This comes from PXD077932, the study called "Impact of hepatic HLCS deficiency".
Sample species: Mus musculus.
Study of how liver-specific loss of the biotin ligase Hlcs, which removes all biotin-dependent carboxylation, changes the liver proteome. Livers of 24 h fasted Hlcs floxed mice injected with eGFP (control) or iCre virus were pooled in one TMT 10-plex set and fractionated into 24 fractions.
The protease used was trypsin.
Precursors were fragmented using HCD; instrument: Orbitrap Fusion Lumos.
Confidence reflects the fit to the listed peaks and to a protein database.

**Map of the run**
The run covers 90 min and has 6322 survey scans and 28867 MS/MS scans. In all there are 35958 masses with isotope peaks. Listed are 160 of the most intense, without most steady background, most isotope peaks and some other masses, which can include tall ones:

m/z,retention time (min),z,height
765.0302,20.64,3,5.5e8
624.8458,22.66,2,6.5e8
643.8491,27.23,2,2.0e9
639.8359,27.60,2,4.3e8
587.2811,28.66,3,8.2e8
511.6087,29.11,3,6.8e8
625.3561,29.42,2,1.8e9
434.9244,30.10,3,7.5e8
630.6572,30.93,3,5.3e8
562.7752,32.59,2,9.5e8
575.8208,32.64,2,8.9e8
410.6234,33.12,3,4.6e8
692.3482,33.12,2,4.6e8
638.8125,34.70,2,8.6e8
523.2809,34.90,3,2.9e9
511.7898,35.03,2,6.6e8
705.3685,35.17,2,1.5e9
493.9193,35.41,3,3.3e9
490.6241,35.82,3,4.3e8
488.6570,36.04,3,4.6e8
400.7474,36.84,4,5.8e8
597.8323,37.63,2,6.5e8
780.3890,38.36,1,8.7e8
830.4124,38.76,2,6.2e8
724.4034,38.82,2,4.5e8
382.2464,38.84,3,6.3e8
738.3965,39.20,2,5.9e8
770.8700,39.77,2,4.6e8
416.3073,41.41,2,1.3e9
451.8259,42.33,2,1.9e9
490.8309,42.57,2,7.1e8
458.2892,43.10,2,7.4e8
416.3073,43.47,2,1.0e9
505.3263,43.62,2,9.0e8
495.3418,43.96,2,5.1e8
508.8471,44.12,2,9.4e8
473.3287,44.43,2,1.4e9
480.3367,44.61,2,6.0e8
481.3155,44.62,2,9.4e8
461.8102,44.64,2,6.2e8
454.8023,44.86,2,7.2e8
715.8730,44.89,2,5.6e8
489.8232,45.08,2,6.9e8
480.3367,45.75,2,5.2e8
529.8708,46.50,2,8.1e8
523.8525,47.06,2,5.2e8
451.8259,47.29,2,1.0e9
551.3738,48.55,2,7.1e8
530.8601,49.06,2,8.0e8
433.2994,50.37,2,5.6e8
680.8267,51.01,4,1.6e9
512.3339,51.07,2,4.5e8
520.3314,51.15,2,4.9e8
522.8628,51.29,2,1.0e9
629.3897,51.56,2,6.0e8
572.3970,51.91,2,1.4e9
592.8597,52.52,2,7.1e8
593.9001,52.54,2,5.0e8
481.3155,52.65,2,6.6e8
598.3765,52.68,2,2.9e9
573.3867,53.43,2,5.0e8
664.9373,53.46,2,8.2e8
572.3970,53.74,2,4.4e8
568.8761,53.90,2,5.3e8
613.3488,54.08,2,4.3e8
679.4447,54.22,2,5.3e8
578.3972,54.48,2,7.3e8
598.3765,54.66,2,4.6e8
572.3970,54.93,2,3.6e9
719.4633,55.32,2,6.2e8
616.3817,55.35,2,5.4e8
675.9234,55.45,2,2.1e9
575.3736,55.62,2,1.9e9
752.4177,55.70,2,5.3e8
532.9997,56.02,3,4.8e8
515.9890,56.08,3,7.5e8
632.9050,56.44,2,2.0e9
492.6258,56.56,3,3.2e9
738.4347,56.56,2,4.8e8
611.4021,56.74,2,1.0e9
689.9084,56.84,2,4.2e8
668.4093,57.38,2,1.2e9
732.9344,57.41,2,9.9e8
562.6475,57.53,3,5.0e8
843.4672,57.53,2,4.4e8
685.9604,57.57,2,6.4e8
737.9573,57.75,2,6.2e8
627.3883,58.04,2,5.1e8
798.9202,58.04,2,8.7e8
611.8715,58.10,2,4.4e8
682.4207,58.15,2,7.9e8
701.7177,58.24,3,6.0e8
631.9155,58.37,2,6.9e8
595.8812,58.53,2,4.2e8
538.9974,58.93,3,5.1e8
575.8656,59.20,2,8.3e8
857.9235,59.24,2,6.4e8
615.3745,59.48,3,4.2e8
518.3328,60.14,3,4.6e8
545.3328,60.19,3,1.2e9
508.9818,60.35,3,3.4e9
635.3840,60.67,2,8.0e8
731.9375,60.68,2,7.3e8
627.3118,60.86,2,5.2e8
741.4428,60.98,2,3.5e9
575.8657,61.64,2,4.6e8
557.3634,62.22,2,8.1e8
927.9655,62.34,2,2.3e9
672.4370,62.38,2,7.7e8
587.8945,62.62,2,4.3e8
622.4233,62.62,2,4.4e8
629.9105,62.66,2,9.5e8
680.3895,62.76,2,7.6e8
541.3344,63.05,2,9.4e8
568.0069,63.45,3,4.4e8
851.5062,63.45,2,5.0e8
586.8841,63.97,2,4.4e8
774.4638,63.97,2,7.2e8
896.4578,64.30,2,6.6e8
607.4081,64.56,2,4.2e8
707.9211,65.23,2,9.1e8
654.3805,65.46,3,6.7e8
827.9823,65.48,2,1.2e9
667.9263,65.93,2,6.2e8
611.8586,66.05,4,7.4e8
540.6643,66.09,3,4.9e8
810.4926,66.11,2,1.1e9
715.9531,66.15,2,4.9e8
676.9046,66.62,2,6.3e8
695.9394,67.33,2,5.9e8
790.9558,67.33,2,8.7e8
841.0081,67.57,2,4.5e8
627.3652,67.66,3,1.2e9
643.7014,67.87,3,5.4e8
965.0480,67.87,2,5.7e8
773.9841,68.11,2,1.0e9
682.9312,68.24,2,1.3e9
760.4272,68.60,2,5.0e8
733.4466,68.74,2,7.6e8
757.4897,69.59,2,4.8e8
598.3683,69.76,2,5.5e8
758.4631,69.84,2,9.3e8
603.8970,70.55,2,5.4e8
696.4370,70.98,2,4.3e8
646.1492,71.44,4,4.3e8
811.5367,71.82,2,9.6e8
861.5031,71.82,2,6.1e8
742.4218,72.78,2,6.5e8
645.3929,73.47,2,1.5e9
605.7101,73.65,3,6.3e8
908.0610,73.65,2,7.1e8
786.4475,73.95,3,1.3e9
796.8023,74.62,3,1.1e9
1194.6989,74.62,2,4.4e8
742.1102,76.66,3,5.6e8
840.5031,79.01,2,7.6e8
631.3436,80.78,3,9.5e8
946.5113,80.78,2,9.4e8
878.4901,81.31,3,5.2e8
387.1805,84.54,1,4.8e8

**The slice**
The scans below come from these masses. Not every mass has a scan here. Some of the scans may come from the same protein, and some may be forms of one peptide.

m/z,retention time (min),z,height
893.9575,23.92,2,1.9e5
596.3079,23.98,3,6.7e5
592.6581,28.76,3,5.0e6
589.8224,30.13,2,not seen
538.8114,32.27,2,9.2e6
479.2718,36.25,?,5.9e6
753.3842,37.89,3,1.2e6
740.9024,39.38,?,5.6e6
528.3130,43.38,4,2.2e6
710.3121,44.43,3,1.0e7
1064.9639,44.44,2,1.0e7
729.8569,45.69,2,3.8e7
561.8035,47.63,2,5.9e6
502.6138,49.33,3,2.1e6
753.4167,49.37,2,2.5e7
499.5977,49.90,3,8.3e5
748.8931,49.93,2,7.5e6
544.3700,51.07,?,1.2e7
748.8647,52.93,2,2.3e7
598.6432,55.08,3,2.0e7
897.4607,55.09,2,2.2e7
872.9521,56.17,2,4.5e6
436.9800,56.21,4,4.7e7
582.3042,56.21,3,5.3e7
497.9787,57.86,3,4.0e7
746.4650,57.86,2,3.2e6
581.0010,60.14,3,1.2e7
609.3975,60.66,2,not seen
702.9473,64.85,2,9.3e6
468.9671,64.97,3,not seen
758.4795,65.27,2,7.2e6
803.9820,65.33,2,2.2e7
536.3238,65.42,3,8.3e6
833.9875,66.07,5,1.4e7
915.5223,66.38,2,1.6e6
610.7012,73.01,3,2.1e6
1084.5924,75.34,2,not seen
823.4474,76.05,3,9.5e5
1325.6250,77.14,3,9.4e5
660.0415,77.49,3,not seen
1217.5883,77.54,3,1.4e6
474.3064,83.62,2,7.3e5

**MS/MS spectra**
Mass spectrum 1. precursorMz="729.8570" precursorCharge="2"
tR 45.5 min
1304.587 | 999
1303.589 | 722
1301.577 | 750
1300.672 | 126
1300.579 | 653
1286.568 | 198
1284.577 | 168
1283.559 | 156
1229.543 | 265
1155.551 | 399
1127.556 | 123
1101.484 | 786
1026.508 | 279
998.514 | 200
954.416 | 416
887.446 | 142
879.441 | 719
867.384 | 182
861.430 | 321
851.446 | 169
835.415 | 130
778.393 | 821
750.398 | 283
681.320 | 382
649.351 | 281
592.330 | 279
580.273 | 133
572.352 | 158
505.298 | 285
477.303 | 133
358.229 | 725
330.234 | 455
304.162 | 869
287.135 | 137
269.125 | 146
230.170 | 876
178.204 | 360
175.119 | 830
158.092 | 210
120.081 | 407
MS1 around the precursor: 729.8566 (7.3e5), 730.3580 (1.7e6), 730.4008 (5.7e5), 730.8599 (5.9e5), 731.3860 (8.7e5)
Putative peptide: [TMT6plex]-QFSGETFEER
Match probability: 99%
Assignments:
120.081  F immonium
158.092  y1-17
175.119  y1
230.170  tag ion
287.135  y2-17
304.162  y2
330.234  a1
358.229  b1
477.303  a2
505.298  b2
580.273  y4
592.330  b3
649.351  b4
681.320  y5
750.398  a5
778.393  b5
851.446  a6
861.430  b6-18
867.384  y7
879.441  b6
954.416  y8
998.514  a7
1026.508  b7
1101.484  y9
1127.556  a8
1155.551  b8

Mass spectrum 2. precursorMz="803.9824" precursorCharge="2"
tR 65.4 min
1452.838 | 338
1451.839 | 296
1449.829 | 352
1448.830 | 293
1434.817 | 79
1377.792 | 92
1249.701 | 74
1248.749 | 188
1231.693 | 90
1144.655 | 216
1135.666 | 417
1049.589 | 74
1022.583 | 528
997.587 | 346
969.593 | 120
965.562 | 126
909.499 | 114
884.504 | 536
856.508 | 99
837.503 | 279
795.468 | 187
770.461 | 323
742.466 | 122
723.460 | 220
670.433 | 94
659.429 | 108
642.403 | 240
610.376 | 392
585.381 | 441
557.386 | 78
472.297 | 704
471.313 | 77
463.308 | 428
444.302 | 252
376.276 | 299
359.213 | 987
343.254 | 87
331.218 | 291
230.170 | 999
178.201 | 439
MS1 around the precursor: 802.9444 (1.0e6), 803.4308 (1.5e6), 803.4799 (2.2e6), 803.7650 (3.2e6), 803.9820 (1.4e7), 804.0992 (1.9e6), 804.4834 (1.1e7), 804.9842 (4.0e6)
Putative peptide: [TMT6plex]-EILGQNLFSK[TMT6plex]
Match probability: 99%
Assignments:
230.170  tag ion
331.218  a1
359.213  b1
376.276  y1
444.302  a2
463.308  y2
472.297  b2
557.386  a3
585.381  b3
610.376  y3
642.403  b4
723.460  y4
742.466  a5
770.461  b5
795.468  prec-17^2
837.503  y5
856.508  a6
884.504  b6
965.562  y6
969.593  a7
997.587  b7
1022.583  y7
1135.666  y8
1144.655  b8
1231.693  b9
1248.749  y9

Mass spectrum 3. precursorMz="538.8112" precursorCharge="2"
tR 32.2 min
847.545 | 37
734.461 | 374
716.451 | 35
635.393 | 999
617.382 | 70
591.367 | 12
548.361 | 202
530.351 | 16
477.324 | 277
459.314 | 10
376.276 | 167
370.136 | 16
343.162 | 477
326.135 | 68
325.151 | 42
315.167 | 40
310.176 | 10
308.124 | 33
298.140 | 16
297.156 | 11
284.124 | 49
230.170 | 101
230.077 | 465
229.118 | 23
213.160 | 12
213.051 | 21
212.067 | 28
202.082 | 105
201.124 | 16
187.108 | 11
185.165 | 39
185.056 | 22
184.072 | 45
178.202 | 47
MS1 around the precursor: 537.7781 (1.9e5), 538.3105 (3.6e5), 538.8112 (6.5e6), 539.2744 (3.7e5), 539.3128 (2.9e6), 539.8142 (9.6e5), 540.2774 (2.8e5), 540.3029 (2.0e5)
Putative peptide: NDLVSATK[TMT6plex]
Match probability: 99%
Assignments:
185.165  int. LV-28
187.108  int. VS
201.124  int. DL-28
202.082  a2
212.067  b2-18
213.051  b2-17
213.160  int. LV
229.118  int. DL
230.077  b2
230.170  tag ion
315.167  a3
325.151  b3-18
326.135  b3-17
343.162  b3
376.276  y1
459.314  y2-18
477.324  y2
530.351  y3-18
548.361  y3
617.382  y4-18
635.393  y4
716.451  y5-18
734.461  y5
847.545  y6

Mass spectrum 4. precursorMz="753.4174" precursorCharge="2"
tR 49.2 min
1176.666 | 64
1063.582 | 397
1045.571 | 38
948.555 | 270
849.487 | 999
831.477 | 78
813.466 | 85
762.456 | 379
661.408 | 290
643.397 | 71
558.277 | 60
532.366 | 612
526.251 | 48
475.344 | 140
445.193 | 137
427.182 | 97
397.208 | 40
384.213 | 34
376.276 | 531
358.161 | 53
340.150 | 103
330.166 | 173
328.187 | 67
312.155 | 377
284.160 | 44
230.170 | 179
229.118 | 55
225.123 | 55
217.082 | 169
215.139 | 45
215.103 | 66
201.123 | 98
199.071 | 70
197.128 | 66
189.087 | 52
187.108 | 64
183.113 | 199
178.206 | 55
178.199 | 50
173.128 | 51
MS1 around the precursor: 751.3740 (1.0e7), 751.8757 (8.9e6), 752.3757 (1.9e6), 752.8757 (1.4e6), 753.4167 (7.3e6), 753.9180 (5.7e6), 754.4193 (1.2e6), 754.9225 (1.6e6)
Putative peptide: LSEIDVSTEGVK[TMT6plex]
Match probability: 99%
Assignments:
173.128  a2
183.113  b2-18
187.108  int. VS
189.087  int. ST
199.071  int. SE-18
201.123  b2
215.103  int. DV
217.082  int. SE
229.118  int. ID
230.170  tag ion
312.155  b3-18
328.187  int. IDV
330.166  b3
340.150  int. EID-18
358.161  int. EID
376.276  y1
445.193  int. SEID
475.344  y2
532.366  y3
558.277  b5
643.397  y4-18
661.408  y4
762.456  y5
831.477  y6-18
849.487  y6
948.555  y7
1045.571  y8-18
1063.582  y8
1176.666  y9

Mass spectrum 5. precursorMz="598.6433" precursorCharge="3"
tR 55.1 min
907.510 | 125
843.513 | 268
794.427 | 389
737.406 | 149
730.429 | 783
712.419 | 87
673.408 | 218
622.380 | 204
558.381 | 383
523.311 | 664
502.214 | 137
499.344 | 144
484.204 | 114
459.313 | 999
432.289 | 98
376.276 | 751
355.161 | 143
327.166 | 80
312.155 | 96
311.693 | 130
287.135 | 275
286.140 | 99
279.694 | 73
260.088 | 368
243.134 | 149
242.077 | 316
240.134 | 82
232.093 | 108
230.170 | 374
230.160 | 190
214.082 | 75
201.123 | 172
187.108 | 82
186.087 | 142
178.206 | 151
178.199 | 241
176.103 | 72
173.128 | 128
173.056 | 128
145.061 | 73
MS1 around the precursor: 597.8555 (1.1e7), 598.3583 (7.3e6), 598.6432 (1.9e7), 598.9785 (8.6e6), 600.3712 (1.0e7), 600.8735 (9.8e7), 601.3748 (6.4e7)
Putative peptide: DGSLEVTGQLGDVM[Oxidation]K[TMT6plex]
Match probability: 99%
Assignments:
145.061  a2
173.056  b2
173.128  int. SL-28
186.087  int. GQ
201.123  int. SL
230.170  tag ion
232.093  a3
242.077  b3-18
243.134  int. LE
260.088  b3
279.694  y3-64^2
286.140  int. LGD
287.135  int. TGQ
311.693  y3^2
355.161  b4-18
376.276  y1
459.313  y2-64
484.204  b5-18
502.214  b5
523.311  y2
558.381  y3-64
622.380  y3
673.408  y4-64
730.429  y5-64
737.406  y4
794.427  y5
843.513  y6-64
907.510  y6

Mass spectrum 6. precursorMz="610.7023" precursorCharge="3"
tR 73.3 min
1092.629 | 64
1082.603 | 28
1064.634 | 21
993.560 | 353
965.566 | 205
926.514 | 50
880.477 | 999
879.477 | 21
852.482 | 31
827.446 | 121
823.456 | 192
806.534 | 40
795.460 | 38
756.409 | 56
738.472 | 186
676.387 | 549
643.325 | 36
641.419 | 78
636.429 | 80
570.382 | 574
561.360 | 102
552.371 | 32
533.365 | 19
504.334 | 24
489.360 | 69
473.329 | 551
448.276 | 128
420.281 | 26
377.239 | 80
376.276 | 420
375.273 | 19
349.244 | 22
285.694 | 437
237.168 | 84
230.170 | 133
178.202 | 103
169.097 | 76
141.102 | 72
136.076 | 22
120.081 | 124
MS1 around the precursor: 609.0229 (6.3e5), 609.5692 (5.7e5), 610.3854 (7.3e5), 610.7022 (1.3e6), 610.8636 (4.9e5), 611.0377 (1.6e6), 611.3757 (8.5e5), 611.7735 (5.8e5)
Putative peptide: [TMT6plex]-FALDFGLVPAPPK[TMT6plex]
Match probability: 99%
Assignments:
120.081  F immonium
141.102  int. PA-28
169.097  int. PA
230.170  tag ion
237.168  y2^2
285.694  y3^2
349.244  a1
376.276  y1
377.239  b1
420.281  a2
448.276  b2
473.329  y2
533.365  a3
552.371  y3-18
561.360  b3
570.382  y3
641.419  y4
676.387  b4
738.472  y5
795.460  a5
823.456  b5
852.482  a6
880.477  b6
965.566  a7
993.560  b7
1064.634  a8
1092.629  b8

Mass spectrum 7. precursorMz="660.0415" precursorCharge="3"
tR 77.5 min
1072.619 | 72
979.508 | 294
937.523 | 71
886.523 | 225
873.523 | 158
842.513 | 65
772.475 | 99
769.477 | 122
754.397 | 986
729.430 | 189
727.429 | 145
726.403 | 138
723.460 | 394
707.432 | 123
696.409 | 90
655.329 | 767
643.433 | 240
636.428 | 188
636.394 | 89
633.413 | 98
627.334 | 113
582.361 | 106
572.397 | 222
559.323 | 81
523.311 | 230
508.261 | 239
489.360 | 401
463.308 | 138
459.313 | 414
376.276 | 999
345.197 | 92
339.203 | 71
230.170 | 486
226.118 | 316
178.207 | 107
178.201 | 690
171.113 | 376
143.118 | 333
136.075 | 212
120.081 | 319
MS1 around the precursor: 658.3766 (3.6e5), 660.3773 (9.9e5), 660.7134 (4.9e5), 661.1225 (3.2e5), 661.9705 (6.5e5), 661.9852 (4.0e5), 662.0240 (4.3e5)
Putative peptide: [TMT6plex]-DYFVPQLYSFLK[TMT6plex]
Match probability: 99%
Assignments:
120.081  F immonium
136.075  Y immonium
226.118  int. PQ
230.170  tag ion
339.203  int. PQL
345.197  b1
376.276  y1
489.360  y2
508.261  b2
627.334  a3
636.428  y3
655.329  b3
723.460  y4
726.403  a4
754.397  b4
886.523  y5
979.508  b6

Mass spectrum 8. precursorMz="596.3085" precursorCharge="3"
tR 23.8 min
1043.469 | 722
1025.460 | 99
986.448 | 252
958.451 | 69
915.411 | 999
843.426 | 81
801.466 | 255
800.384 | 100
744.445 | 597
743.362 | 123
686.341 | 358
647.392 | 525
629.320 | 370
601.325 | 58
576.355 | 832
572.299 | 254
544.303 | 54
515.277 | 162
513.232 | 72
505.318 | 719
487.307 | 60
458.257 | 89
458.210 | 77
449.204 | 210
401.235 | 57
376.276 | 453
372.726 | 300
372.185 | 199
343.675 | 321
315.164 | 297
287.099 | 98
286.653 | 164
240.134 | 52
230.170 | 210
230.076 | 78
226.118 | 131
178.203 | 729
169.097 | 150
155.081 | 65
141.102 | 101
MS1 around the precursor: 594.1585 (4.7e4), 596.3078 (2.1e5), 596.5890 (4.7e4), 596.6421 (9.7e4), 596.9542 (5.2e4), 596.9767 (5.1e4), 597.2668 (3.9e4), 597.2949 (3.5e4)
Putative peptide: [TMT6plex]-GGGGGGGGGGDAGPAAEK[TMT6plex]
Match probability: 99%
Assignments:
141.102  int. PA-28
155.081  int. GP
169.097  int. PA
226.118  int. AGP
230.076  int. GGD
230.170  tag ion
240.134  int. PAA
287.099  int. GGGD
372.726  y5^2
376.276  y1
401.235  b3
458.257  b4
487.307  y2-18
505.318  y2
515.277  b5
544.303  a6
572.299  b6
576.355  y3
601.325  a7
629.320  b7
647.392  y4
686.341  b8
743.362  b9
744.445  y5
800.384  b10
801.466  y6
915.411  b11
958.451  a12
986.448  b12
1025.460  b13-18
1043.469  b13

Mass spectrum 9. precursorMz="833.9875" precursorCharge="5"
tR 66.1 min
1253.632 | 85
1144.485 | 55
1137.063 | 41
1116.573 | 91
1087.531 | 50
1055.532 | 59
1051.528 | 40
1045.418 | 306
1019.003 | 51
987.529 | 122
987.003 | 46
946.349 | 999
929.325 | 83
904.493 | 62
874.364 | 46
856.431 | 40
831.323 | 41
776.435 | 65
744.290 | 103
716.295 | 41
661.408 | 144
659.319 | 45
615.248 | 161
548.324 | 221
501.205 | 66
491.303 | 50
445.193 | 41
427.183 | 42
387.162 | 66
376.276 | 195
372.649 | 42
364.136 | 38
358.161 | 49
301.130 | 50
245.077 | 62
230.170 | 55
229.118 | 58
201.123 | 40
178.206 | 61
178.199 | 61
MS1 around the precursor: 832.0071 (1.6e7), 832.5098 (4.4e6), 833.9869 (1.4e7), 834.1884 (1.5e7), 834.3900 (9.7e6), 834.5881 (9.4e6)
Putative peptide: RDDNNESDVVESLDEIYHTGTFAQIHEM[Oxidation]QDLGDK[TMT6plex]
Match probability: 90%
Assignments:
201.123  int. SL
229.118  int. VE
230.170  tag ion
245.077  int. DE
301.130  int. YH
358.161  int. LDE
364.136  b6-17^2
372.649  b6^2
376.276  y1
387.162  b3
445.193  int. ESLD
491.303  y2
501.205  b4
548.324  y3
615.248  b5
659.319  y9^2
661.408  y4
716.295  a6
744.290  b6
776.435  y5
831.323  b7
904.493  y6
929.325  b8-17
946.349  b8
987.529  y7-64
1045.418  b9
1051.528  y7
1116.573  y8-64
1144.485  b10
1253.632  y9-64

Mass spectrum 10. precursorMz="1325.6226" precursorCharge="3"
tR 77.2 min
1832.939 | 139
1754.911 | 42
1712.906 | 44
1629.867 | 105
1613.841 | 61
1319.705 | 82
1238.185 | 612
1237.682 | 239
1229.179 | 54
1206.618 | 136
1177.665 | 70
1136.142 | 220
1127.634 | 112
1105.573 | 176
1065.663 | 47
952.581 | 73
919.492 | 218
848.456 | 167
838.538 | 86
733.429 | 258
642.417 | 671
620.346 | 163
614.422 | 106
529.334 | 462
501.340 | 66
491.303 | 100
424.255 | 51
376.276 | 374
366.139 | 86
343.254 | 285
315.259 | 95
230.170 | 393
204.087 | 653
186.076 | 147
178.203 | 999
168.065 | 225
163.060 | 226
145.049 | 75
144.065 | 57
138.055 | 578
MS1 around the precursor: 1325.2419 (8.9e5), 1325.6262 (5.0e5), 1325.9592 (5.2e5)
Putative peptide: [TMT6plex]-LWLPVN[Glycan:HexNAc2Hex8]LTWADLEDK[TMT6plex] picked at isotope +1
Match probability: 90%
Assignments:
138.055  oxonium HexNAc fragment
144.065  oxonium HexNAc fragment
168.065  oxonium HexNAc-2H2O
186.076  oxonium HexNAc-H2O
204.087  oxonium HexNAc
230.170  tag ion
315.259  a1
343.254  b1
366.139  oxonium HexHexNAc
376.276  y1
424.255  int. LPVN
491.303  y2
501.340  a2
529.334  b2
614.422  a3
620.346  y3
642.417  b3
733.429  y4
838.538  b5
848.456  y5
919.492  y6
952.581  b6
1065.663  b7
1105.573  y7
1136.142  Y0^2
1206.618  y8
1237.682  Y1^2
1238.185  Y1^2 13C
1319.705  y9
1629.867  y12

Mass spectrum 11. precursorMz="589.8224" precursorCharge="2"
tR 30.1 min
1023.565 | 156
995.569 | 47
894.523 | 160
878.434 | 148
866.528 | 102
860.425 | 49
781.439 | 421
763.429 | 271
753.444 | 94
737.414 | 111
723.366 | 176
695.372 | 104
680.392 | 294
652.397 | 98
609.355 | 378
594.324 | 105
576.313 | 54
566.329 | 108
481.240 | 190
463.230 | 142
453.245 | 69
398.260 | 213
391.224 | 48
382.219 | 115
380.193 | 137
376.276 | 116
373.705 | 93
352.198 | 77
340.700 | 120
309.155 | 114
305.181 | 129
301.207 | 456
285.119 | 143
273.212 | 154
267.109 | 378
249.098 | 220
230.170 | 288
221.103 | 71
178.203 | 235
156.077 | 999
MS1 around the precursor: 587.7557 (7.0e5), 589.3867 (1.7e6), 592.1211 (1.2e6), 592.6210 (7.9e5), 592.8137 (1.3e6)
Putative peptide: [TMT6plex]-APPNATLEH
Match probability: 99%
Assignments:
156.077  y1
230.170  tag ion
267.109  y2-18
273.212  a1
285.119  y2
301.207  b1
309.155  int. PPN
380.193  y3-18
398.260  b2
481.240  y4-18
594.324  int. PPNATL
609.355  b4
652.397  a5
680.392  b5
753.444  a6
763.429  b6-18
781.439  b6
860.425  y8-18
866.528  a7
878.434  y8
894.523  b7
995.569  a8
1023.565  b8

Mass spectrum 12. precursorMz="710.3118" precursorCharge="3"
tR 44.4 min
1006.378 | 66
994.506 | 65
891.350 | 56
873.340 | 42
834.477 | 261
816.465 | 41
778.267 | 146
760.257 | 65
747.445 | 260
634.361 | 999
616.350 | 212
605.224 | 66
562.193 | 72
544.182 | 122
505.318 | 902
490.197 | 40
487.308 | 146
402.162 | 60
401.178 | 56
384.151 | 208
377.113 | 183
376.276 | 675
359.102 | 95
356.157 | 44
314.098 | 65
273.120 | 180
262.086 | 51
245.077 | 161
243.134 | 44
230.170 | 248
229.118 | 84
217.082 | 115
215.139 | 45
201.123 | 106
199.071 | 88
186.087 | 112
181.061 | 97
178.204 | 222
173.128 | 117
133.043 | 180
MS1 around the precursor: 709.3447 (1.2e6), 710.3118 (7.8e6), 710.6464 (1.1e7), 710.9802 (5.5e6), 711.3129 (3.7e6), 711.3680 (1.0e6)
Putative peptide: ESGQC[Carbamidomethyl]TDIDEC[Carbamidomethyl]SLEEK[TMT6plex]
Match probability: 99%
Assignments:
133.043  C(cam) immonium
173.128  int. SL-28
186.087  int. GQ
199.071  b2-18
201.123  int. SL
215.139  int. LE-28
217.082  b2
229.118  int. DI
230.170  tag ion
243.134  int. LE
245.077  int. DE
262.086  int. C[Carbamidomethyl]T
273.120  int. SGQ
359.102  int. C[Carbamidomethyl]TD-18
376.276  y1
377.113  int. C[Carbamidomethyl]TD
384.151  b4-18
402.162  b4
487.308  y2-18
490.197  int. C[Carbamidomethyl]TDI
505.318  y2
544.182  b5-18
562.193  b5
616.350  y3-18
634.361  y3
747.445  y4
760.257  b7-18
778.267  b7
816.465  y5-18
834.477  y5
873.340  b8-18
891.350  b8
994.506  y6
1006.378  b9

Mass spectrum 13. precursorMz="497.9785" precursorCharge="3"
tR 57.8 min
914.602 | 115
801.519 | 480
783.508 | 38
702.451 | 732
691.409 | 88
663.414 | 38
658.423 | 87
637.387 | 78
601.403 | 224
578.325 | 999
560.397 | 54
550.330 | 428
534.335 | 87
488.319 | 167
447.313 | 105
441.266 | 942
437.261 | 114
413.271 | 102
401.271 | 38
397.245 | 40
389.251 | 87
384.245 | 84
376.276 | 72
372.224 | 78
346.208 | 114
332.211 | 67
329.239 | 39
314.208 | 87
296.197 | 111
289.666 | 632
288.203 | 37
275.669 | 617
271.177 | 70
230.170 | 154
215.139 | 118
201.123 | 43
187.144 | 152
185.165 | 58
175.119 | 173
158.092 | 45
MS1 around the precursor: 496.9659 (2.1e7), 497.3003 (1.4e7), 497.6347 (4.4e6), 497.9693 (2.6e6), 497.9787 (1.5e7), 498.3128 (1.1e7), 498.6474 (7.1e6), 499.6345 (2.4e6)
Putative peptide: [TMT6plex]-PGGHLVTLVTLR
Match probability: 99%
Assignments:
158.092  y1-17
175.119  y1
187.144  int. TL-28
201.123  int. VT
215.139  int. TL
230.170  tag ion
271.177  y2-17
288.203  y2
289.666  b4^2
296.197  int. LVT-18
314.208  int. LVT
346.208  b5^2
372.224  y3-17
384.245  b2
389.251  y3
413.271  a3
437.261  b7-18^2
441.266  b3
488.319  y4
550.330  a4
578.325  b4
601.403  y5
663.414  a5
691.409  b5
702.451  y6
783.508  y7-18
801.519  y7
914.602  y8

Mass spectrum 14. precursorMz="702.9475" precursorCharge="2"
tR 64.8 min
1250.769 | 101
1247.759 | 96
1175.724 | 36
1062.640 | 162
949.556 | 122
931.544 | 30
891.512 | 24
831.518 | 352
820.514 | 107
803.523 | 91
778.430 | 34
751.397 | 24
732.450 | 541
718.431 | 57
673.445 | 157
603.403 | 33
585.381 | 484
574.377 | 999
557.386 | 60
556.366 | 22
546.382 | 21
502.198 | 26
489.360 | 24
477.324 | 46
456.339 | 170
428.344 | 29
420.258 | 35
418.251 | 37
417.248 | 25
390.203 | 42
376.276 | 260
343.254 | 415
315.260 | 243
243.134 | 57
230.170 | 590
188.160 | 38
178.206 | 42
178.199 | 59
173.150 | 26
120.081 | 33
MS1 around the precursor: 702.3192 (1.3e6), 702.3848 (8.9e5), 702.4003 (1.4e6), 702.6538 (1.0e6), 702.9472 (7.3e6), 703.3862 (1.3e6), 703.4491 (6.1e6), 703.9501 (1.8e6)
Putative peptide: [TMT6plex]-IIEFVPTK[TMT6plex]
Match probability: 99%
Assignments:
120.081  F immonium
230.170  tag ion
243.134  int. IE
315.260  a1
343.254  b1
376.276  y1
390.203  int. IEF
428.344  a2
456.339  b2
477.324  y2
556.366  y3-18
557.386  a3
574.377  y3
585.381  b3
673.445  y4
732.450  b4
803.523  a5
820.514  y5
831.518  b5
931.544  y6-18
949.556  y6
1062.640  y7

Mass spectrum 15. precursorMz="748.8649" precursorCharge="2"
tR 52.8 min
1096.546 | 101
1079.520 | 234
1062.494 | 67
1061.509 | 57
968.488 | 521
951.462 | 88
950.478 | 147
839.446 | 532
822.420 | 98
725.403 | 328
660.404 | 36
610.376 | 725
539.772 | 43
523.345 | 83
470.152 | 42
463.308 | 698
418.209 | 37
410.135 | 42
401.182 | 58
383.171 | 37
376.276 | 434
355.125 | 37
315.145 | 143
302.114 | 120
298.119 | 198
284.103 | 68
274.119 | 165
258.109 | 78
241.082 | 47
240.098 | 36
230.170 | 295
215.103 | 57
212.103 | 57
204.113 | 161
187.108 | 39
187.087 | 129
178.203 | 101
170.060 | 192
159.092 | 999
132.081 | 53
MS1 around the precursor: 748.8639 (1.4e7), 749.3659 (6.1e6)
Putative peptide: VDWQENDFSK[TMT6plex]
Match probability: 99%
Assignments:
159.092  W immonium
187.108  a2
215.103  b2
230.170  tag ion
240.098  int. QE-18
258.109  int. QE
274.119  int. DW-28
302.114  int. DW
315.145  int. WQ
376.276  y1
383.171  b3-18
401.182  b3
463.308  y2
539.772  y7-18^2
610.376  y3
725.403  y4
822.420  y5-17
839.446  y5
950.478  y6-18
951.462  y6-17
968.488  y6
1079.520  y7-17
1096.546  y7

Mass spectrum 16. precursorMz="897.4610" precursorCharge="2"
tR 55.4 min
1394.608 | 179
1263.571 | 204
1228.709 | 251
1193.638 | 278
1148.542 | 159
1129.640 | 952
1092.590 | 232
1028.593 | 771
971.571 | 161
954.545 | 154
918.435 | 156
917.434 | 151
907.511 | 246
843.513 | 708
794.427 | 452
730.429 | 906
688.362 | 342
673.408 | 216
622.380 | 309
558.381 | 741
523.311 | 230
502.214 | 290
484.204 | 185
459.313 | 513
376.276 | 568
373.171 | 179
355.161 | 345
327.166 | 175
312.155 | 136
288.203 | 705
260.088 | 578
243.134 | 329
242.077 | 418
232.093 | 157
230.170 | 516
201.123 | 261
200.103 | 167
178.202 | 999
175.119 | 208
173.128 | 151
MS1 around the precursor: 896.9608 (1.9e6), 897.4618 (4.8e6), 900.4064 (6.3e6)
The same neutral mass as scan 5, at another charge and at about the same time. Recurring here: that scan's b3, b5, y1, y2, y3, y5 and y6.
Putative peptide: DGSLEVTGQLGDVM[Oxidation]K[TMT6plex]
Match probability: 99%
Assignments:
230.170  tag ion
232.093  a3
242.077  b3-18
260.088  b3
355.161  b4-18
373.171  b4
376.276  y1
459.313  y2-64
484.204  b5-18
502.214  b5
523.311  y2
558.381  y3-64
622.380  y3
673.408  y4-64
730.429  y5-64
794.427  y5
843.513  y6-64
907.511  y6
971.571  y7-64
1028.593  y8-64
1092.590  y8
1129.640  y9-64
1193.638  y9
1228.709  y10-64

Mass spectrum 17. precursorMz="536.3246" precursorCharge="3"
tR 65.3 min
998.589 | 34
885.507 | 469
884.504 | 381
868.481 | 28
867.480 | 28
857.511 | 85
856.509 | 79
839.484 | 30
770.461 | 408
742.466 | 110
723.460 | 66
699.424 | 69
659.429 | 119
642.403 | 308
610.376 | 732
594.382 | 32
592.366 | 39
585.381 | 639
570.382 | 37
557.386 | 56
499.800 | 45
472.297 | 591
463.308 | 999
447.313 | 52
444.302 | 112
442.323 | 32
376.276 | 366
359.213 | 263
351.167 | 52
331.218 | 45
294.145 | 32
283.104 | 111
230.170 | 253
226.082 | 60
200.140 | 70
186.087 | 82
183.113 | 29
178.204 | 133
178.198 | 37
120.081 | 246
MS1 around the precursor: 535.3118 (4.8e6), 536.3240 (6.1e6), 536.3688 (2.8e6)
The same neutral mass as scan 2, at another charge and at about the same time. The peaks in common include scan 2's b3, b4, b5, b6, y1, y2, y3 and y4.
Putative peptide: [TMT6plex]-EILGQNLFSK[TMT6plex]
Match probability: 99%
Assignments:
120.081  F immonium
186.087  int. GQ
230.170  tag ion
331.218  a1
359.213  b1
376.276  y1
444.302  a2
463.308  y2
472.297  b2
557.386  a3
585.381  b3
592.366  y3-18
610.376  y3
642.403  b4
723.460  y4
742.466  a5
770.461  b5
856.509  a6
857.511  a6 13C
867.480  b6-17
868.481  b6-17 13C
884.504  b6

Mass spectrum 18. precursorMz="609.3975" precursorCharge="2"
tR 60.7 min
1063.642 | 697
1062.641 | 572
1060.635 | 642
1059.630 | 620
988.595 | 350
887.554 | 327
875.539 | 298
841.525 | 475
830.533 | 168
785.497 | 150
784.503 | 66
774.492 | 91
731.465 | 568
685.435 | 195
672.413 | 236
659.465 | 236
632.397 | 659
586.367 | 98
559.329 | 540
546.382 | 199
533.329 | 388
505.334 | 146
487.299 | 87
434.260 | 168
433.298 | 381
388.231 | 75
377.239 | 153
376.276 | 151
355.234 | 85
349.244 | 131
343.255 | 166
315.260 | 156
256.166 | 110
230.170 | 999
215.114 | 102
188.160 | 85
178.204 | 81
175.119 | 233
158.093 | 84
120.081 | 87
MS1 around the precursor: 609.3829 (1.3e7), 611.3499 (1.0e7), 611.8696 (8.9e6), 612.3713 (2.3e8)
Putative peptide: [TMT6plex]-ITDIIGK[TMT6plex]
Match probability: 98%
Assignments:
230.170  tag ion
315.260  a1
343.255  b1
376.276  y1
433.298  y2
546.382  y3
559.329  b3
659.465  y4
672.413  b4
774.492  y5
785.497  b5
875.539  y6

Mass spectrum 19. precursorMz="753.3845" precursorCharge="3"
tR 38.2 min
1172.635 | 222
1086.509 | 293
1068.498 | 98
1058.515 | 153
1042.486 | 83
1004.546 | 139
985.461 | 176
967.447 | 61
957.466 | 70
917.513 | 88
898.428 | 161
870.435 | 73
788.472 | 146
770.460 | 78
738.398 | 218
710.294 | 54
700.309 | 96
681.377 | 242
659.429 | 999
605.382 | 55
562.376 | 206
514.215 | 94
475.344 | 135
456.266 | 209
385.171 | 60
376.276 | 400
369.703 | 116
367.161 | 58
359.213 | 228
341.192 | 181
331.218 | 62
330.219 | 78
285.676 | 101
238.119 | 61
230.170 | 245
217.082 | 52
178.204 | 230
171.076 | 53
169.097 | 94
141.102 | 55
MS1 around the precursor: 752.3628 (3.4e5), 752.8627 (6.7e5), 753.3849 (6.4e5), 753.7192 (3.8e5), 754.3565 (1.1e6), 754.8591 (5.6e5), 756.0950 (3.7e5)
Putative peptide: [TMT6plex]-EPPQGC[Carbamidomethyl]STPASEEPSVK[TMT6plex]
Match probability: 99%
Assignments:
141.102  int. PA-28
169.097  int. PA
217.082  int. SE
230.170  tag ion
330.219  y4^2
331.218  a1
359.213  b1
376.276  y1
385.171  int. PASE
456.266  b2
475.344  y2
514.215  int. PASEE
562.376  y3
659.429  y4
681.377  b4
738.398  b5
770.460  y5-18
788.472  y5
870.435  a6
898.428  b6
917.513  y6
957.466  a7
967.447  b7-18
985.461  b7
1004.546  y7
1058.515  a8
1068.498  b8-18
1086.509  b8
1172.635  y9

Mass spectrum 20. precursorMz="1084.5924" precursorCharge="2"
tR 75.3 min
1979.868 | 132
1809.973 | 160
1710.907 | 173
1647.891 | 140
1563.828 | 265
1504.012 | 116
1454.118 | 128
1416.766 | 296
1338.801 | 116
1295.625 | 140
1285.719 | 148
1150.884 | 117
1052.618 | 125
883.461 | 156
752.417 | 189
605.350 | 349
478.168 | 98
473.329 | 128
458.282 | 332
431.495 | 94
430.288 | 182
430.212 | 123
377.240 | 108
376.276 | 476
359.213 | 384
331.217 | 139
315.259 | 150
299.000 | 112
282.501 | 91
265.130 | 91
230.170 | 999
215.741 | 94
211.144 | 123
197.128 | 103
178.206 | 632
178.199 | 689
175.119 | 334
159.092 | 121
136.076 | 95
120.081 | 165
Putative peptide: [TMT6plex]-EVFFMNTQSIVQLVQR
Match probability: 90%
Assignments:
120.081  F immonium
175.119  y1
230.170  tag ion
331.217  a1
359.213  b1
430.288  a2
458.282  b2
605.350  b3
752.417  b4
883.461  b5
1052.618  y9-18
1285.719  y11
1295.625  b9-18
1416.766  y12
1563.828  y13
1710.907  y14
1809.973  y15

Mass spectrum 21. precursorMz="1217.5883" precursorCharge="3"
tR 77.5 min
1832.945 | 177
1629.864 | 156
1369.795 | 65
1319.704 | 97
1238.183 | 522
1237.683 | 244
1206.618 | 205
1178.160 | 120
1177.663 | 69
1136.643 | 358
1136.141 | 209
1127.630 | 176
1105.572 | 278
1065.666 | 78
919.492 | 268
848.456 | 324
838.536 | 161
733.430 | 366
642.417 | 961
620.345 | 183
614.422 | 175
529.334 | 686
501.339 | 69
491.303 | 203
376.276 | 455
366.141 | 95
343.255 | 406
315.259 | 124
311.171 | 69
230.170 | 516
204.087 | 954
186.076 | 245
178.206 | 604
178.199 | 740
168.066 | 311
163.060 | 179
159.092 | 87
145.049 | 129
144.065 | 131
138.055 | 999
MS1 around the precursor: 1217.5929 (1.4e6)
Putative peptide: [TMT6plex]-LWLPVN[Glycan:HexNAc2Hex6]LTWADLEDK[TMT6plex] picked at isotope +1
Match probability: 90%
Assignments:
138.055  oxonium HexNAc fragment
144.065  oxonium HexNAc fragment
159.092  W immonium
168.066  oxonium HexNAc-2H2O
186.076  oxonium HexNAc-H2O
204.087  oxonium HexNAc
230.170  tag ion
311.171  int. PVN
315.259  a1
343.255  b1
366.141  oxonium HexHexNAc
376.276  y1
491.303  y2
501.339  a2
529.334  b2
614.422  a3
620.345  y3
642.417  b3
733.430  y4
838.536  b5
848.456  y5
919.492  y6
1065.666  b7
1105.572  y7
1136.141  Y0^2
1136.643  Y0^2 13C
1206.618  y8
1237.683  Y1^2
1238.183  Y1^2 13C
1319.704  y9
1629.864  y12

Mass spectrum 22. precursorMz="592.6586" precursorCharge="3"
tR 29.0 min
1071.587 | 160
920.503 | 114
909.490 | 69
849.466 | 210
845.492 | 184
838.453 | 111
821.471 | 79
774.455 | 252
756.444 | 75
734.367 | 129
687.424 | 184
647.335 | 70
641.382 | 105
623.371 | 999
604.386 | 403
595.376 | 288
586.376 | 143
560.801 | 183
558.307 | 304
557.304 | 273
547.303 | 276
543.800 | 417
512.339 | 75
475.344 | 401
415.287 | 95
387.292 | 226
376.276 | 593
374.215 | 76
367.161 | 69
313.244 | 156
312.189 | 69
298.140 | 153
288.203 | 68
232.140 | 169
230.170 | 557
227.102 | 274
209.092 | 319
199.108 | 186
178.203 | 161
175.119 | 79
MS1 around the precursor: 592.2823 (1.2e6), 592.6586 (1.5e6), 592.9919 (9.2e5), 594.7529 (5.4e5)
Putative peptide: EPGK[TMT6plex]PEASM[Oxidation]EVK[TMT6plex]
Match probability: 99%
Assignments:
199.108  a2
209.092  b2-18
227.102  b2
230.170  tag ion
298.140  int. PEA
312.189  b4-18^2
376.276  y1
387.292  int. GK[TMT6plex]-28
415.287  int. GK[TMT6plex]
475.344  y2
512.339  int. PGK[TMT6plex]
586.376  y3-18
604.386  y3
623.371  b4-18
641.382  b4
687.424  y4-64
774.455  y5-64
838.453  y5
845.492  y6-64
849.466  b6-18
909.490  y6
920.503  b7-18
1071.587  y8-64

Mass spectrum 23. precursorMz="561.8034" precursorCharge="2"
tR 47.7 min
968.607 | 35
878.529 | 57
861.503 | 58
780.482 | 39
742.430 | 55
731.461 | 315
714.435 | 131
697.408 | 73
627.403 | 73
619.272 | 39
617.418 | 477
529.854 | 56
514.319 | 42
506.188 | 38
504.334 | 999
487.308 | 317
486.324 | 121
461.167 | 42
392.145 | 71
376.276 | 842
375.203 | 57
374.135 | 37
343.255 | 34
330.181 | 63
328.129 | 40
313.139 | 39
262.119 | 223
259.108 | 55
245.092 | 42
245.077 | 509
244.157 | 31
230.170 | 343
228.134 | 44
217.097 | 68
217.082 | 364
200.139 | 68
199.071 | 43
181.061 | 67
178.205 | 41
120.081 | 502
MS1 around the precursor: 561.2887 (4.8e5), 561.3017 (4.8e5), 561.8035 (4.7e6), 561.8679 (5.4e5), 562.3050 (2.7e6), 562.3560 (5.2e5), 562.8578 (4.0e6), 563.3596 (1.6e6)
Putative peptide: DEFNLQK[TMT6plex]
Match probability: 98%
Assignments:
120.081  F immonium
200.139  int. NL-28
217.082  a2
228.134  int. NL
230.170  tag ion
245.077  b2
262.119  int. FN
374.135  b3-18
375.203  int. FNL
376.276  y1
392.145  b3
486.324  y2-18
487.308  y2-17
504.334  y2
506.188  b4
617.418  y3
619.272  b5
714.435  y4-17
731.461  y4
861.503  y5-17
878.529  y5

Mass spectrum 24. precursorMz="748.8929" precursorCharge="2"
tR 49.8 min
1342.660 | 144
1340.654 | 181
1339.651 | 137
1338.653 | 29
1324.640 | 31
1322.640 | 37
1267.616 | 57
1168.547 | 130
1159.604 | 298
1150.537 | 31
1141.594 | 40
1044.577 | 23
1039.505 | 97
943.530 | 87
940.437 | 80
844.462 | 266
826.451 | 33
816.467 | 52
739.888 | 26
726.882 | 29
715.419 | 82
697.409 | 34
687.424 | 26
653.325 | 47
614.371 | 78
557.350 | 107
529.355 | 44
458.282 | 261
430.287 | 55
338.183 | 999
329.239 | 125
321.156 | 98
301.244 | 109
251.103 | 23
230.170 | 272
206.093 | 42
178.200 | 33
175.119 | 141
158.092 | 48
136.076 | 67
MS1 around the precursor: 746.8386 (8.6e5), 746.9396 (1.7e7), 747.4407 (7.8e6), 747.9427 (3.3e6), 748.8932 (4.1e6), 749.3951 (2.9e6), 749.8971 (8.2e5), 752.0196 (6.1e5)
Putative peptide: [TMT6plex]-VEVGTEVTDYR
Match probability: 99%
Assignments:
136.076  Y immonium
158.092  y1-17
175.119  y1
230.170  tag ion
301.244  a1
321.156  y2-17
329.239  b1
338.183  y2
430.287  a2
458.282  b2
529.355  a3
557.350  b3
614.371  b4
653.325  y5
687.424  a5
697.409  b5-18
715.419  b5
739.888  prec-18^2
816.467  a6
826.451  b6-18
844.462  b6
940.437  y8
943.530  b7
1039.505  y9
1044.577  b8
1141.594  b9-18
1150.537  y10-18
1159.604  b9
1168.547  y10

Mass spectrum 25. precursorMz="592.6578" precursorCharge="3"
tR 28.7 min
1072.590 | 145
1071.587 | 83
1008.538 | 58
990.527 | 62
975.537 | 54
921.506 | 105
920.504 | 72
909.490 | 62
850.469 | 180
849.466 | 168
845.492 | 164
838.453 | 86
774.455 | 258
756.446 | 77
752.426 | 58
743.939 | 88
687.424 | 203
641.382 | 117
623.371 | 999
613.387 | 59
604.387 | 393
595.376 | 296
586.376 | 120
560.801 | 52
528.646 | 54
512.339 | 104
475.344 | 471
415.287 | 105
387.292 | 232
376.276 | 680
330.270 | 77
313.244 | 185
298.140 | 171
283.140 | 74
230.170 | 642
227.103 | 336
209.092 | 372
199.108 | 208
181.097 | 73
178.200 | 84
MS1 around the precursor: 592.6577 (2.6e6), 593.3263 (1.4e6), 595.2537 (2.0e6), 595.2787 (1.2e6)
The same precursor as scan 22 and at about the same time. Recurring here: that scan's b2, b4, y1, y2, y3, y5 and y6.
Putative peptide: EPGK[TMT6plex]PEASM[Oxidation]EVK[TMT6plex]
Match probability: 99%
Assignments:
199.108  a2
209.092  b2-18
227.103  b2
230.170  tag ion
298.140  int. PEA
376.276  y1
387.292  int. GK[TMT6plex]-28
415.287  int. GK[TMT6plex]
475.344  y2
512.339  int. PGK[TMT6plex]
586.376  y3-18
604.387  y3
613.387  a4
623.371  b4-18
641.382  b4
687.424  y4-64
774.455  y5-64
838.453  y5
845.492  y6-64
849.466  b6-18
850.469  b6-18 13C
909.490  y6
920.504  b7-18
1071.587  y8-64

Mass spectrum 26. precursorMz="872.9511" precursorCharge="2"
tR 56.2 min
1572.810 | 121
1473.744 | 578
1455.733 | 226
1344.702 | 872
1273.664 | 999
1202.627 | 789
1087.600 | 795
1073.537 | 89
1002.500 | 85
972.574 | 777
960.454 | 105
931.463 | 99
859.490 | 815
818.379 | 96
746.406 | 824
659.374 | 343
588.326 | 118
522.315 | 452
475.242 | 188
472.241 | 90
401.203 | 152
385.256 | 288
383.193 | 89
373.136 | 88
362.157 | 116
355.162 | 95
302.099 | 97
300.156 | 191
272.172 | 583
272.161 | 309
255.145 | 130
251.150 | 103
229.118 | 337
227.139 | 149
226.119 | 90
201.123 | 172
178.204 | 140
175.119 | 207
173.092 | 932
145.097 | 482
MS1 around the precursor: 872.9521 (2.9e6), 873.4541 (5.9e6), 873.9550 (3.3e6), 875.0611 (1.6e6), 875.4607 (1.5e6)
Putative peptide: TAVEAADDIISHHLPR
Match probability: 99%
Assignments:
145.097  a2
173.092  b2
175.119  y1
201.123  int. IS
229.118  int. VE
251.150  int. HL
255.145  y2-17
272.161  b3
272.172  y2
300.156  int. AVE
302.099  int. ADD
362.157  int. SHH
373.136  int. AADD
383.193  b4-18
385.256  y3
401.203  b4
472.241  b5
475.242  int. ISHH
522.315  y4
659.374  y5
746.406  y6
859.490  y7
972.574  y8
1087.600  y9
1202.627  y10
1273.664  y11
1344.702  y12
1455.733  b14-18
1473.744  b14
1572.810  y14

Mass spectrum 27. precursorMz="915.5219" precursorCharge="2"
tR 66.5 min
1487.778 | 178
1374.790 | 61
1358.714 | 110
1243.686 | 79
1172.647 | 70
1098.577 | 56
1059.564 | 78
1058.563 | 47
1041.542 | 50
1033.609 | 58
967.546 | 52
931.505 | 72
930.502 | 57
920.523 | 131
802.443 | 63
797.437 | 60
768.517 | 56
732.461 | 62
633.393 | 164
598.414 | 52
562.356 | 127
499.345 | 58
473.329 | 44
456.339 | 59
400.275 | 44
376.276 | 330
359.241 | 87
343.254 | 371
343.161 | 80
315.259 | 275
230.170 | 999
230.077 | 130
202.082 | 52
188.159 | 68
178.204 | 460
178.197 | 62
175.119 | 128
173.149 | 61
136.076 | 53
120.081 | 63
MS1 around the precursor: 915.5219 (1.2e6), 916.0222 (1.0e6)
Putative peptide: [TMT6plex]-LPGGNEIGMVAWK[TMT6plex]
Match probability: 99%
Assignments:
230.170  tag ion
315.259  a1
343.254  b1
376.276  y1
562.356  y2
633.393  y3
732.461  y4
797.437  b6
920.523  y6
967.546  b8
1033.609  y7
1098.577  b9
1487.778  y12

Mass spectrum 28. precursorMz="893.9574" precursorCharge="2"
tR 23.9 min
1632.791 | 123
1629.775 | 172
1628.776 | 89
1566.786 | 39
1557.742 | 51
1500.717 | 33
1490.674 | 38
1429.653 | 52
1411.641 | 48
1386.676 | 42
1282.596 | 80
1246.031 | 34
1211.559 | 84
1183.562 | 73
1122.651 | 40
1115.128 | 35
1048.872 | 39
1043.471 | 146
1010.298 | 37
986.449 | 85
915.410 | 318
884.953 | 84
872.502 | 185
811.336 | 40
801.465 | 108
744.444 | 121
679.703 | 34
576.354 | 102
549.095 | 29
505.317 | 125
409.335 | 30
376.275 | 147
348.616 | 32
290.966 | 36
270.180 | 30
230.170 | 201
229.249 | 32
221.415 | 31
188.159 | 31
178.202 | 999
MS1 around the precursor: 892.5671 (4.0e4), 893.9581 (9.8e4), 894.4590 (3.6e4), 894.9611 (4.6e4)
The same neutral mass as scan 8, in a different charge state and at about the same time. Recurring here: that scan's b11, b12, b13, y1, y2, y3, y5 and y6.
Putative peptide: [TMT6plex]-GGGGGGGGGGDAGPAAEK[TMT6plex]
Match probability: 90%
Assignments:
230.170  tag ion
376.275  y1
505.317  y2
576.354  y3
744.444  y5
801.465  y6
872.502  y7
884.953  prec-18^2
915.410  b11
986.449  b12
1043.471  b13
1183.562  a15
1211.559  b15
1282.596  b16
1386.676  y15
1411.641  b17
1500.717  y17

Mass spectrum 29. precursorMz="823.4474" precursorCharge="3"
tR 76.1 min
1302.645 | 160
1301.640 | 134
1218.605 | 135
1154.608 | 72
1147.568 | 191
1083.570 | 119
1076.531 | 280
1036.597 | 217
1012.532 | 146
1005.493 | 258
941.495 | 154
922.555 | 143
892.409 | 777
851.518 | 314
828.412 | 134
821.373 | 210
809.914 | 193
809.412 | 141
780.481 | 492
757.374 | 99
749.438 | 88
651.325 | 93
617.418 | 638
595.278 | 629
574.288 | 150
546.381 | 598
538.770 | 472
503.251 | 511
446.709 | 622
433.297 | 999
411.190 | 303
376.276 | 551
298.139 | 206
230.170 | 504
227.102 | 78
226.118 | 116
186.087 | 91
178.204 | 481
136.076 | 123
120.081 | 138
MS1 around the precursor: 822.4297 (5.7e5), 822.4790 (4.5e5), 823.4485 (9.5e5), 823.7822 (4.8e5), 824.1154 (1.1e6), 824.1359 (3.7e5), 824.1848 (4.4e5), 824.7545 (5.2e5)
Putative peptide: [TMT6plex]-M[Oxidation]SMPEALAAATINAAYALGK[TMT6plex]
Match probability: 65%
Next best: [TMT6plex]-MSM[Oxidation]PEALAAATINAAYALGK[TMT6plex] (confidence 30%)
Assignments (first sequence):
136.076  Y immonium
186.087  int. NA
227.102  int. PE
230.170  tag ion
298.139  int. PEA
376.276  y1
433.297  y2
546.381  y3
595.278  b3
617.418  y4
757.374  b5-64
780.481  y5
821.373  b5
828.412  b6-64
851.518  y6
892.409  b6
922.555  y7
941.495  b7-64
1005.493  b7
1012.532  b8-64
1036.597  y8
1076.531  b8
1083.570  b9-64
1147.568  b9
1154.608  b10-64
1218.605  b10
1301.640  b11-18
1302.645  b11-18 13C

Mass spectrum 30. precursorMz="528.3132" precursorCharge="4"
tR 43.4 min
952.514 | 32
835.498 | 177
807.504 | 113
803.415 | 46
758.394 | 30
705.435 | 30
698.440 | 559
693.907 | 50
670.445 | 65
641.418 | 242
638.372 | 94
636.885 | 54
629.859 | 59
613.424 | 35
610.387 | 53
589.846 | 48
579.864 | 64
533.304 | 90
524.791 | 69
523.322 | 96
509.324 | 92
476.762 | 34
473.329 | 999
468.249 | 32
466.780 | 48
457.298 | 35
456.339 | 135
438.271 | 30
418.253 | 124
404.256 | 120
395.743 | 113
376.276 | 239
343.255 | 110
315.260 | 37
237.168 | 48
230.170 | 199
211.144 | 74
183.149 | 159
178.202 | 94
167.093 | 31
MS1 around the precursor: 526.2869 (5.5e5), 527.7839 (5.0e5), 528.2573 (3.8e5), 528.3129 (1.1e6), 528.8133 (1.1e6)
Putative peptide: [TMT6plex]-LLANGHPILNNNHPK[TMT6plex]
Match probability: 99%
Assignments:
183.149  int. PI-28
211.144  int. PI
230.170  tag ion
237.168  y2^2
315.260  a1
343.255  b1
376.276  y1
418.253  b6^2
438.271  int. PILN
456.339  b2
466.780  b7^2
468.249  y6-17^2
473.329  y2
476.762  y6^2
523.322  b8^2
524.791  y7-17^2
533.304  y7^2
579.864  b9^2
589.846  y8^2
610.387  y3
613.424  a4
629.859  y9-17^2
636.885  b10^2
638.372  y9^2
641.418  b4
670.445  a5
693.907  b11^2
698.440  b5
807.504  a6
835.498  b6
952.514  y6

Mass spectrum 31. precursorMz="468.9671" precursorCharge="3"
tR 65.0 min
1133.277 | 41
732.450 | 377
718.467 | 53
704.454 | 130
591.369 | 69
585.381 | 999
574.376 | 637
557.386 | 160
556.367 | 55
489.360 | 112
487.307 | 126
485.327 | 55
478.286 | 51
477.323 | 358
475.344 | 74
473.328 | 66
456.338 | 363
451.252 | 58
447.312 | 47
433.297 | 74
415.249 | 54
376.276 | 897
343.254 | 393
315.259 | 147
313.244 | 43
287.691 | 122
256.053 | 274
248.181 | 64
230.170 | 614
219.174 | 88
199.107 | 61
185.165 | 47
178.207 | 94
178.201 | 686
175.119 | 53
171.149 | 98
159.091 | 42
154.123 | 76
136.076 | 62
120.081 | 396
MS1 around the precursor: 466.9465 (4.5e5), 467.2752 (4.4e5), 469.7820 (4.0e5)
Same neutral mass as scan 14, in a different charge state and at about the same time. Shared peaks include that scan's b1, b2, b3, b4, y1, y2 and y3.
Putative peptide: [TMT6plex]-IIEFVPTK[TMT6plex]
Match probability: 99%
Assignments:
120.081  F immonium
199.107  int. PT
230.170  tag ion
287.691  y3^2
315.259  a1
343.254  b1
376.276  y1
456.338  b2
477.323  y2
556.367  y3-18
557.386  a3
574.376  y3
585.381  b3
704.454  a4
732.450  b4

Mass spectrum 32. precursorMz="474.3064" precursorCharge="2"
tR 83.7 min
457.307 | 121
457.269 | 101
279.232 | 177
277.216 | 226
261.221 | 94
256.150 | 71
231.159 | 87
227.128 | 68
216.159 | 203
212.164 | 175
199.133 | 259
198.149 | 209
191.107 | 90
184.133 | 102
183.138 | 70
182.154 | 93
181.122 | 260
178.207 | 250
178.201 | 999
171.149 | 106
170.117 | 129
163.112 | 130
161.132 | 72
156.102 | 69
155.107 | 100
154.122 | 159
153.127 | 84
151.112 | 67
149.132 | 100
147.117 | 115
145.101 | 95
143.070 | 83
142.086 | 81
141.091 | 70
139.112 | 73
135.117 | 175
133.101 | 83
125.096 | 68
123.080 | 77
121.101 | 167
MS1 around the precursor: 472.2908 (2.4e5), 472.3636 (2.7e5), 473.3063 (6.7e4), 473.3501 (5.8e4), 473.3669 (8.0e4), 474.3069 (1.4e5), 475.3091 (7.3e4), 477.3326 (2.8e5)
Putative peptide: unknown

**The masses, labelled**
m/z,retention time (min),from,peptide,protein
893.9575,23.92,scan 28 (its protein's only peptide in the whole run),[TMT6plex]-GGGGGGGGGGDAGPAAEK[TMT6plex],Alg9 (rests on one peptide)
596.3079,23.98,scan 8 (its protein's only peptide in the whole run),[TMT6plex]-GGGGGGGGGGDAGPAAEK[TMT6plex],Alg9 (rests on one peptide)
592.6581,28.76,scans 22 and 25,EPGK[TMT6plex]PEASM[Oxidation]EVK[TMT6plex],Itih2
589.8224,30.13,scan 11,[TMT6plex]-APPNATLEH,Cers2
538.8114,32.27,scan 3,NDLVSATK[TMT6plex],Itih2
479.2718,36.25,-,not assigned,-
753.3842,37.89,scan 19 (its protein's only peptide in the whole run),[TMT6plex]-EPPQGC[Carbamidomethyl]STPASEEPSVK[TMT6plex],UPF0688 protein C1orf174 homolog (Q80WR5) (rests on one peptide)
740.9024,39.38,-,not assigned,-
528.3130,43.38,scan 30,[TMT6plex]-LLANGHPILNNNHPK[TMT6plex],Cers2
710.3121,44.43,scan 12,ESGQC[Carbamidomethyl]TDIDEC[Carbamidomethyl]SLEEK[TMT6plex],Creld2
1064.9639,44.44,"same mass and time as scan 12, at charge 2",ESGQC[Carbamidomethyl]TDIDEC[Carbamidomethyl]SLEEK[TMT6plex],Creld2
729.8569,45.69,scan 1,[TMT6plex]-QFSGETFEER,Amdhd1
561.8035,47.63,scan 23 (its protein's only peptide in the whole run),DEFNLQK[TMT6plex],Emc1 (rests on one peptide)
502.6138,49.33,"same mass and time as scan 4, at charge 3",LSEIDVSTEGVK[TMT6plex],Efhd2
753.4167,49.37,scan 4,LSEIDVSTEGVK[TMT6plex],Efhd2
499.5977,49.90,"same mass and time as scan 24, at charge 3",[TMT6plex]-VEVGTEVTDYR,Acaca
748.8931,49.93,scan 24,[TMT6plex]-VEVGTEVTDYR,Acaca
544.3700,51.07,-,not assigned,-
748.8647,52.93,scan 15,VDWQENDFSK[TMT6plex],Acaca
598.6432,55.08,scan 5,DGSLEVTGQLGDVM[Oxidation]K[TMT6plex],Lonp1
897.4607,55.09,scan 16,DGSLEVTGQLGDVM[Oxidation]K[TMT6plex],Lonp1
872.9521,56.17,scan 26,TAVEAADDIISHHLPR,Amdhd1
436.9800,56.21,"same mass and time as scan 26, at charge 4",TAVEAADDIISHHLPR,Amdhd1
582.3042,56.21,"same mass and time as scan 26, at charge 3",TAVEAADDIISHHLPR,Amdhd1
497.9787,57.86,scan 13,[TMT6plex]-PGGHLVTLVTLR,Inmt
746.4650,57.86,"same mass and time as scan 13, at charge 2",[TMT6plex]-PGGHLVTLVTLR,Inmt
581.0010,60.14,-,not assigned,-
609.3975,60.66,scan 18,[TMT6plex]-ITDIIGK[TMT6plex],Acaca (or a close relative)
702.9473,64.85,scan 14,[TMT6plex]-IIEFVPTK[TMT6plex],Acaca
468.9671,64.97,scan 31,[TMT6plex]-IIEFVPTK[TMT6plex],Acaca
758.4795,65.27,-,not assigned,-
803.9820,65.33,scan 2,[TMT6plex]-EILGQNLFSK[TMT6plex],Htatip2
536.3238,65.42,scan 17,[TMT6plex]-EILGQNLFSK[TMT6plex],Htatip2
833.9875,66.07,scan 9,RDDNNESDVVESLDEIYHTGTFAQIHEM[Oxidation]QDLGDK[TMT6plex],Lonp1
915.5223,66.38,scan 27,[TMT6plex]-LPGGNEIGMVAWK[TMT6plex],Acaca
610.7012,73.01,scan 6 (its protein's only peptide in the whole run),[TMT6plex]-FALDFGLVPAPPK[TMT6plex],L3hypdh (rests on one peptide)
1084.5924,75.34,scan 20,[TMT6plex]-EVFFMNTQSIVQLVQR,Acaca (or a close relative)
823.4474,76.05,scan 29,[TMT6plex]-M[Oxidation]SMPEALAAATINAAYALGK[TMT6plex] (site uncertain),Amdhd1
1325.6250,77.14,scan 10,[TMT6plex]-LWLPVN[Glycan:HexNAc2Hex8]LTWADLEDK[TMT6plex] picked at isotope +1,Cers2
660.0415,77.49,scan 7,[TMT6plex]-DYFVPQLYSFLK[TMT6plex],Itih2
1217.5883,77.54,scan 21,[TMT6plex]-LWLPVN[Glycan:HexNAc2Hex6]LTWADLEDK[TMT6plex] picked at isotope +1,Cers2
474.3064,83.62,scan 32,not assigned,-

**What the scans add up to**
- Scans 1, 26 and 29: 3 peptides of Probable imidazolonepropionase (Amdhd1, Q9DBA8). These scans cover residues 62-71, 199-214 and 357-376 of its 426 residues.
- Scans 3, 7, 22 and 25: 3 peptides of Inter-alpha-trypsin inhibitor heavy chain H2 (Itih2, Q61703). These scans cover residues 360-367, 879-890 and 933-944 of its 946 residues.
- Scans 5, 9 and 16: 2 peptides of Lon protease homolog, mitochondrial (Lonp1, Q8CGK3). These scans cover residues 158-191 and 786-800 of its 949 residues.
- Scans 10, 11, 21 and 30: 3 peptides of Ceramide synthase 2 (Cers2, Q924Z4). These scans cover residues 14-28, 78-86 and 364-378 of its 380 residues.
- Scans 14, 15, 18, 20, 24, 27 and 31: 6 peptides of Acetyl-CoA carboxylase 1 (Acaca, Q5SWU9). These scans cover residues 266-275, 958-973, 1409-1419, 1650-1662, 1781-1787 and 1921-1928 of its 2345 residues. 2 of the peptides could also come from a close relative.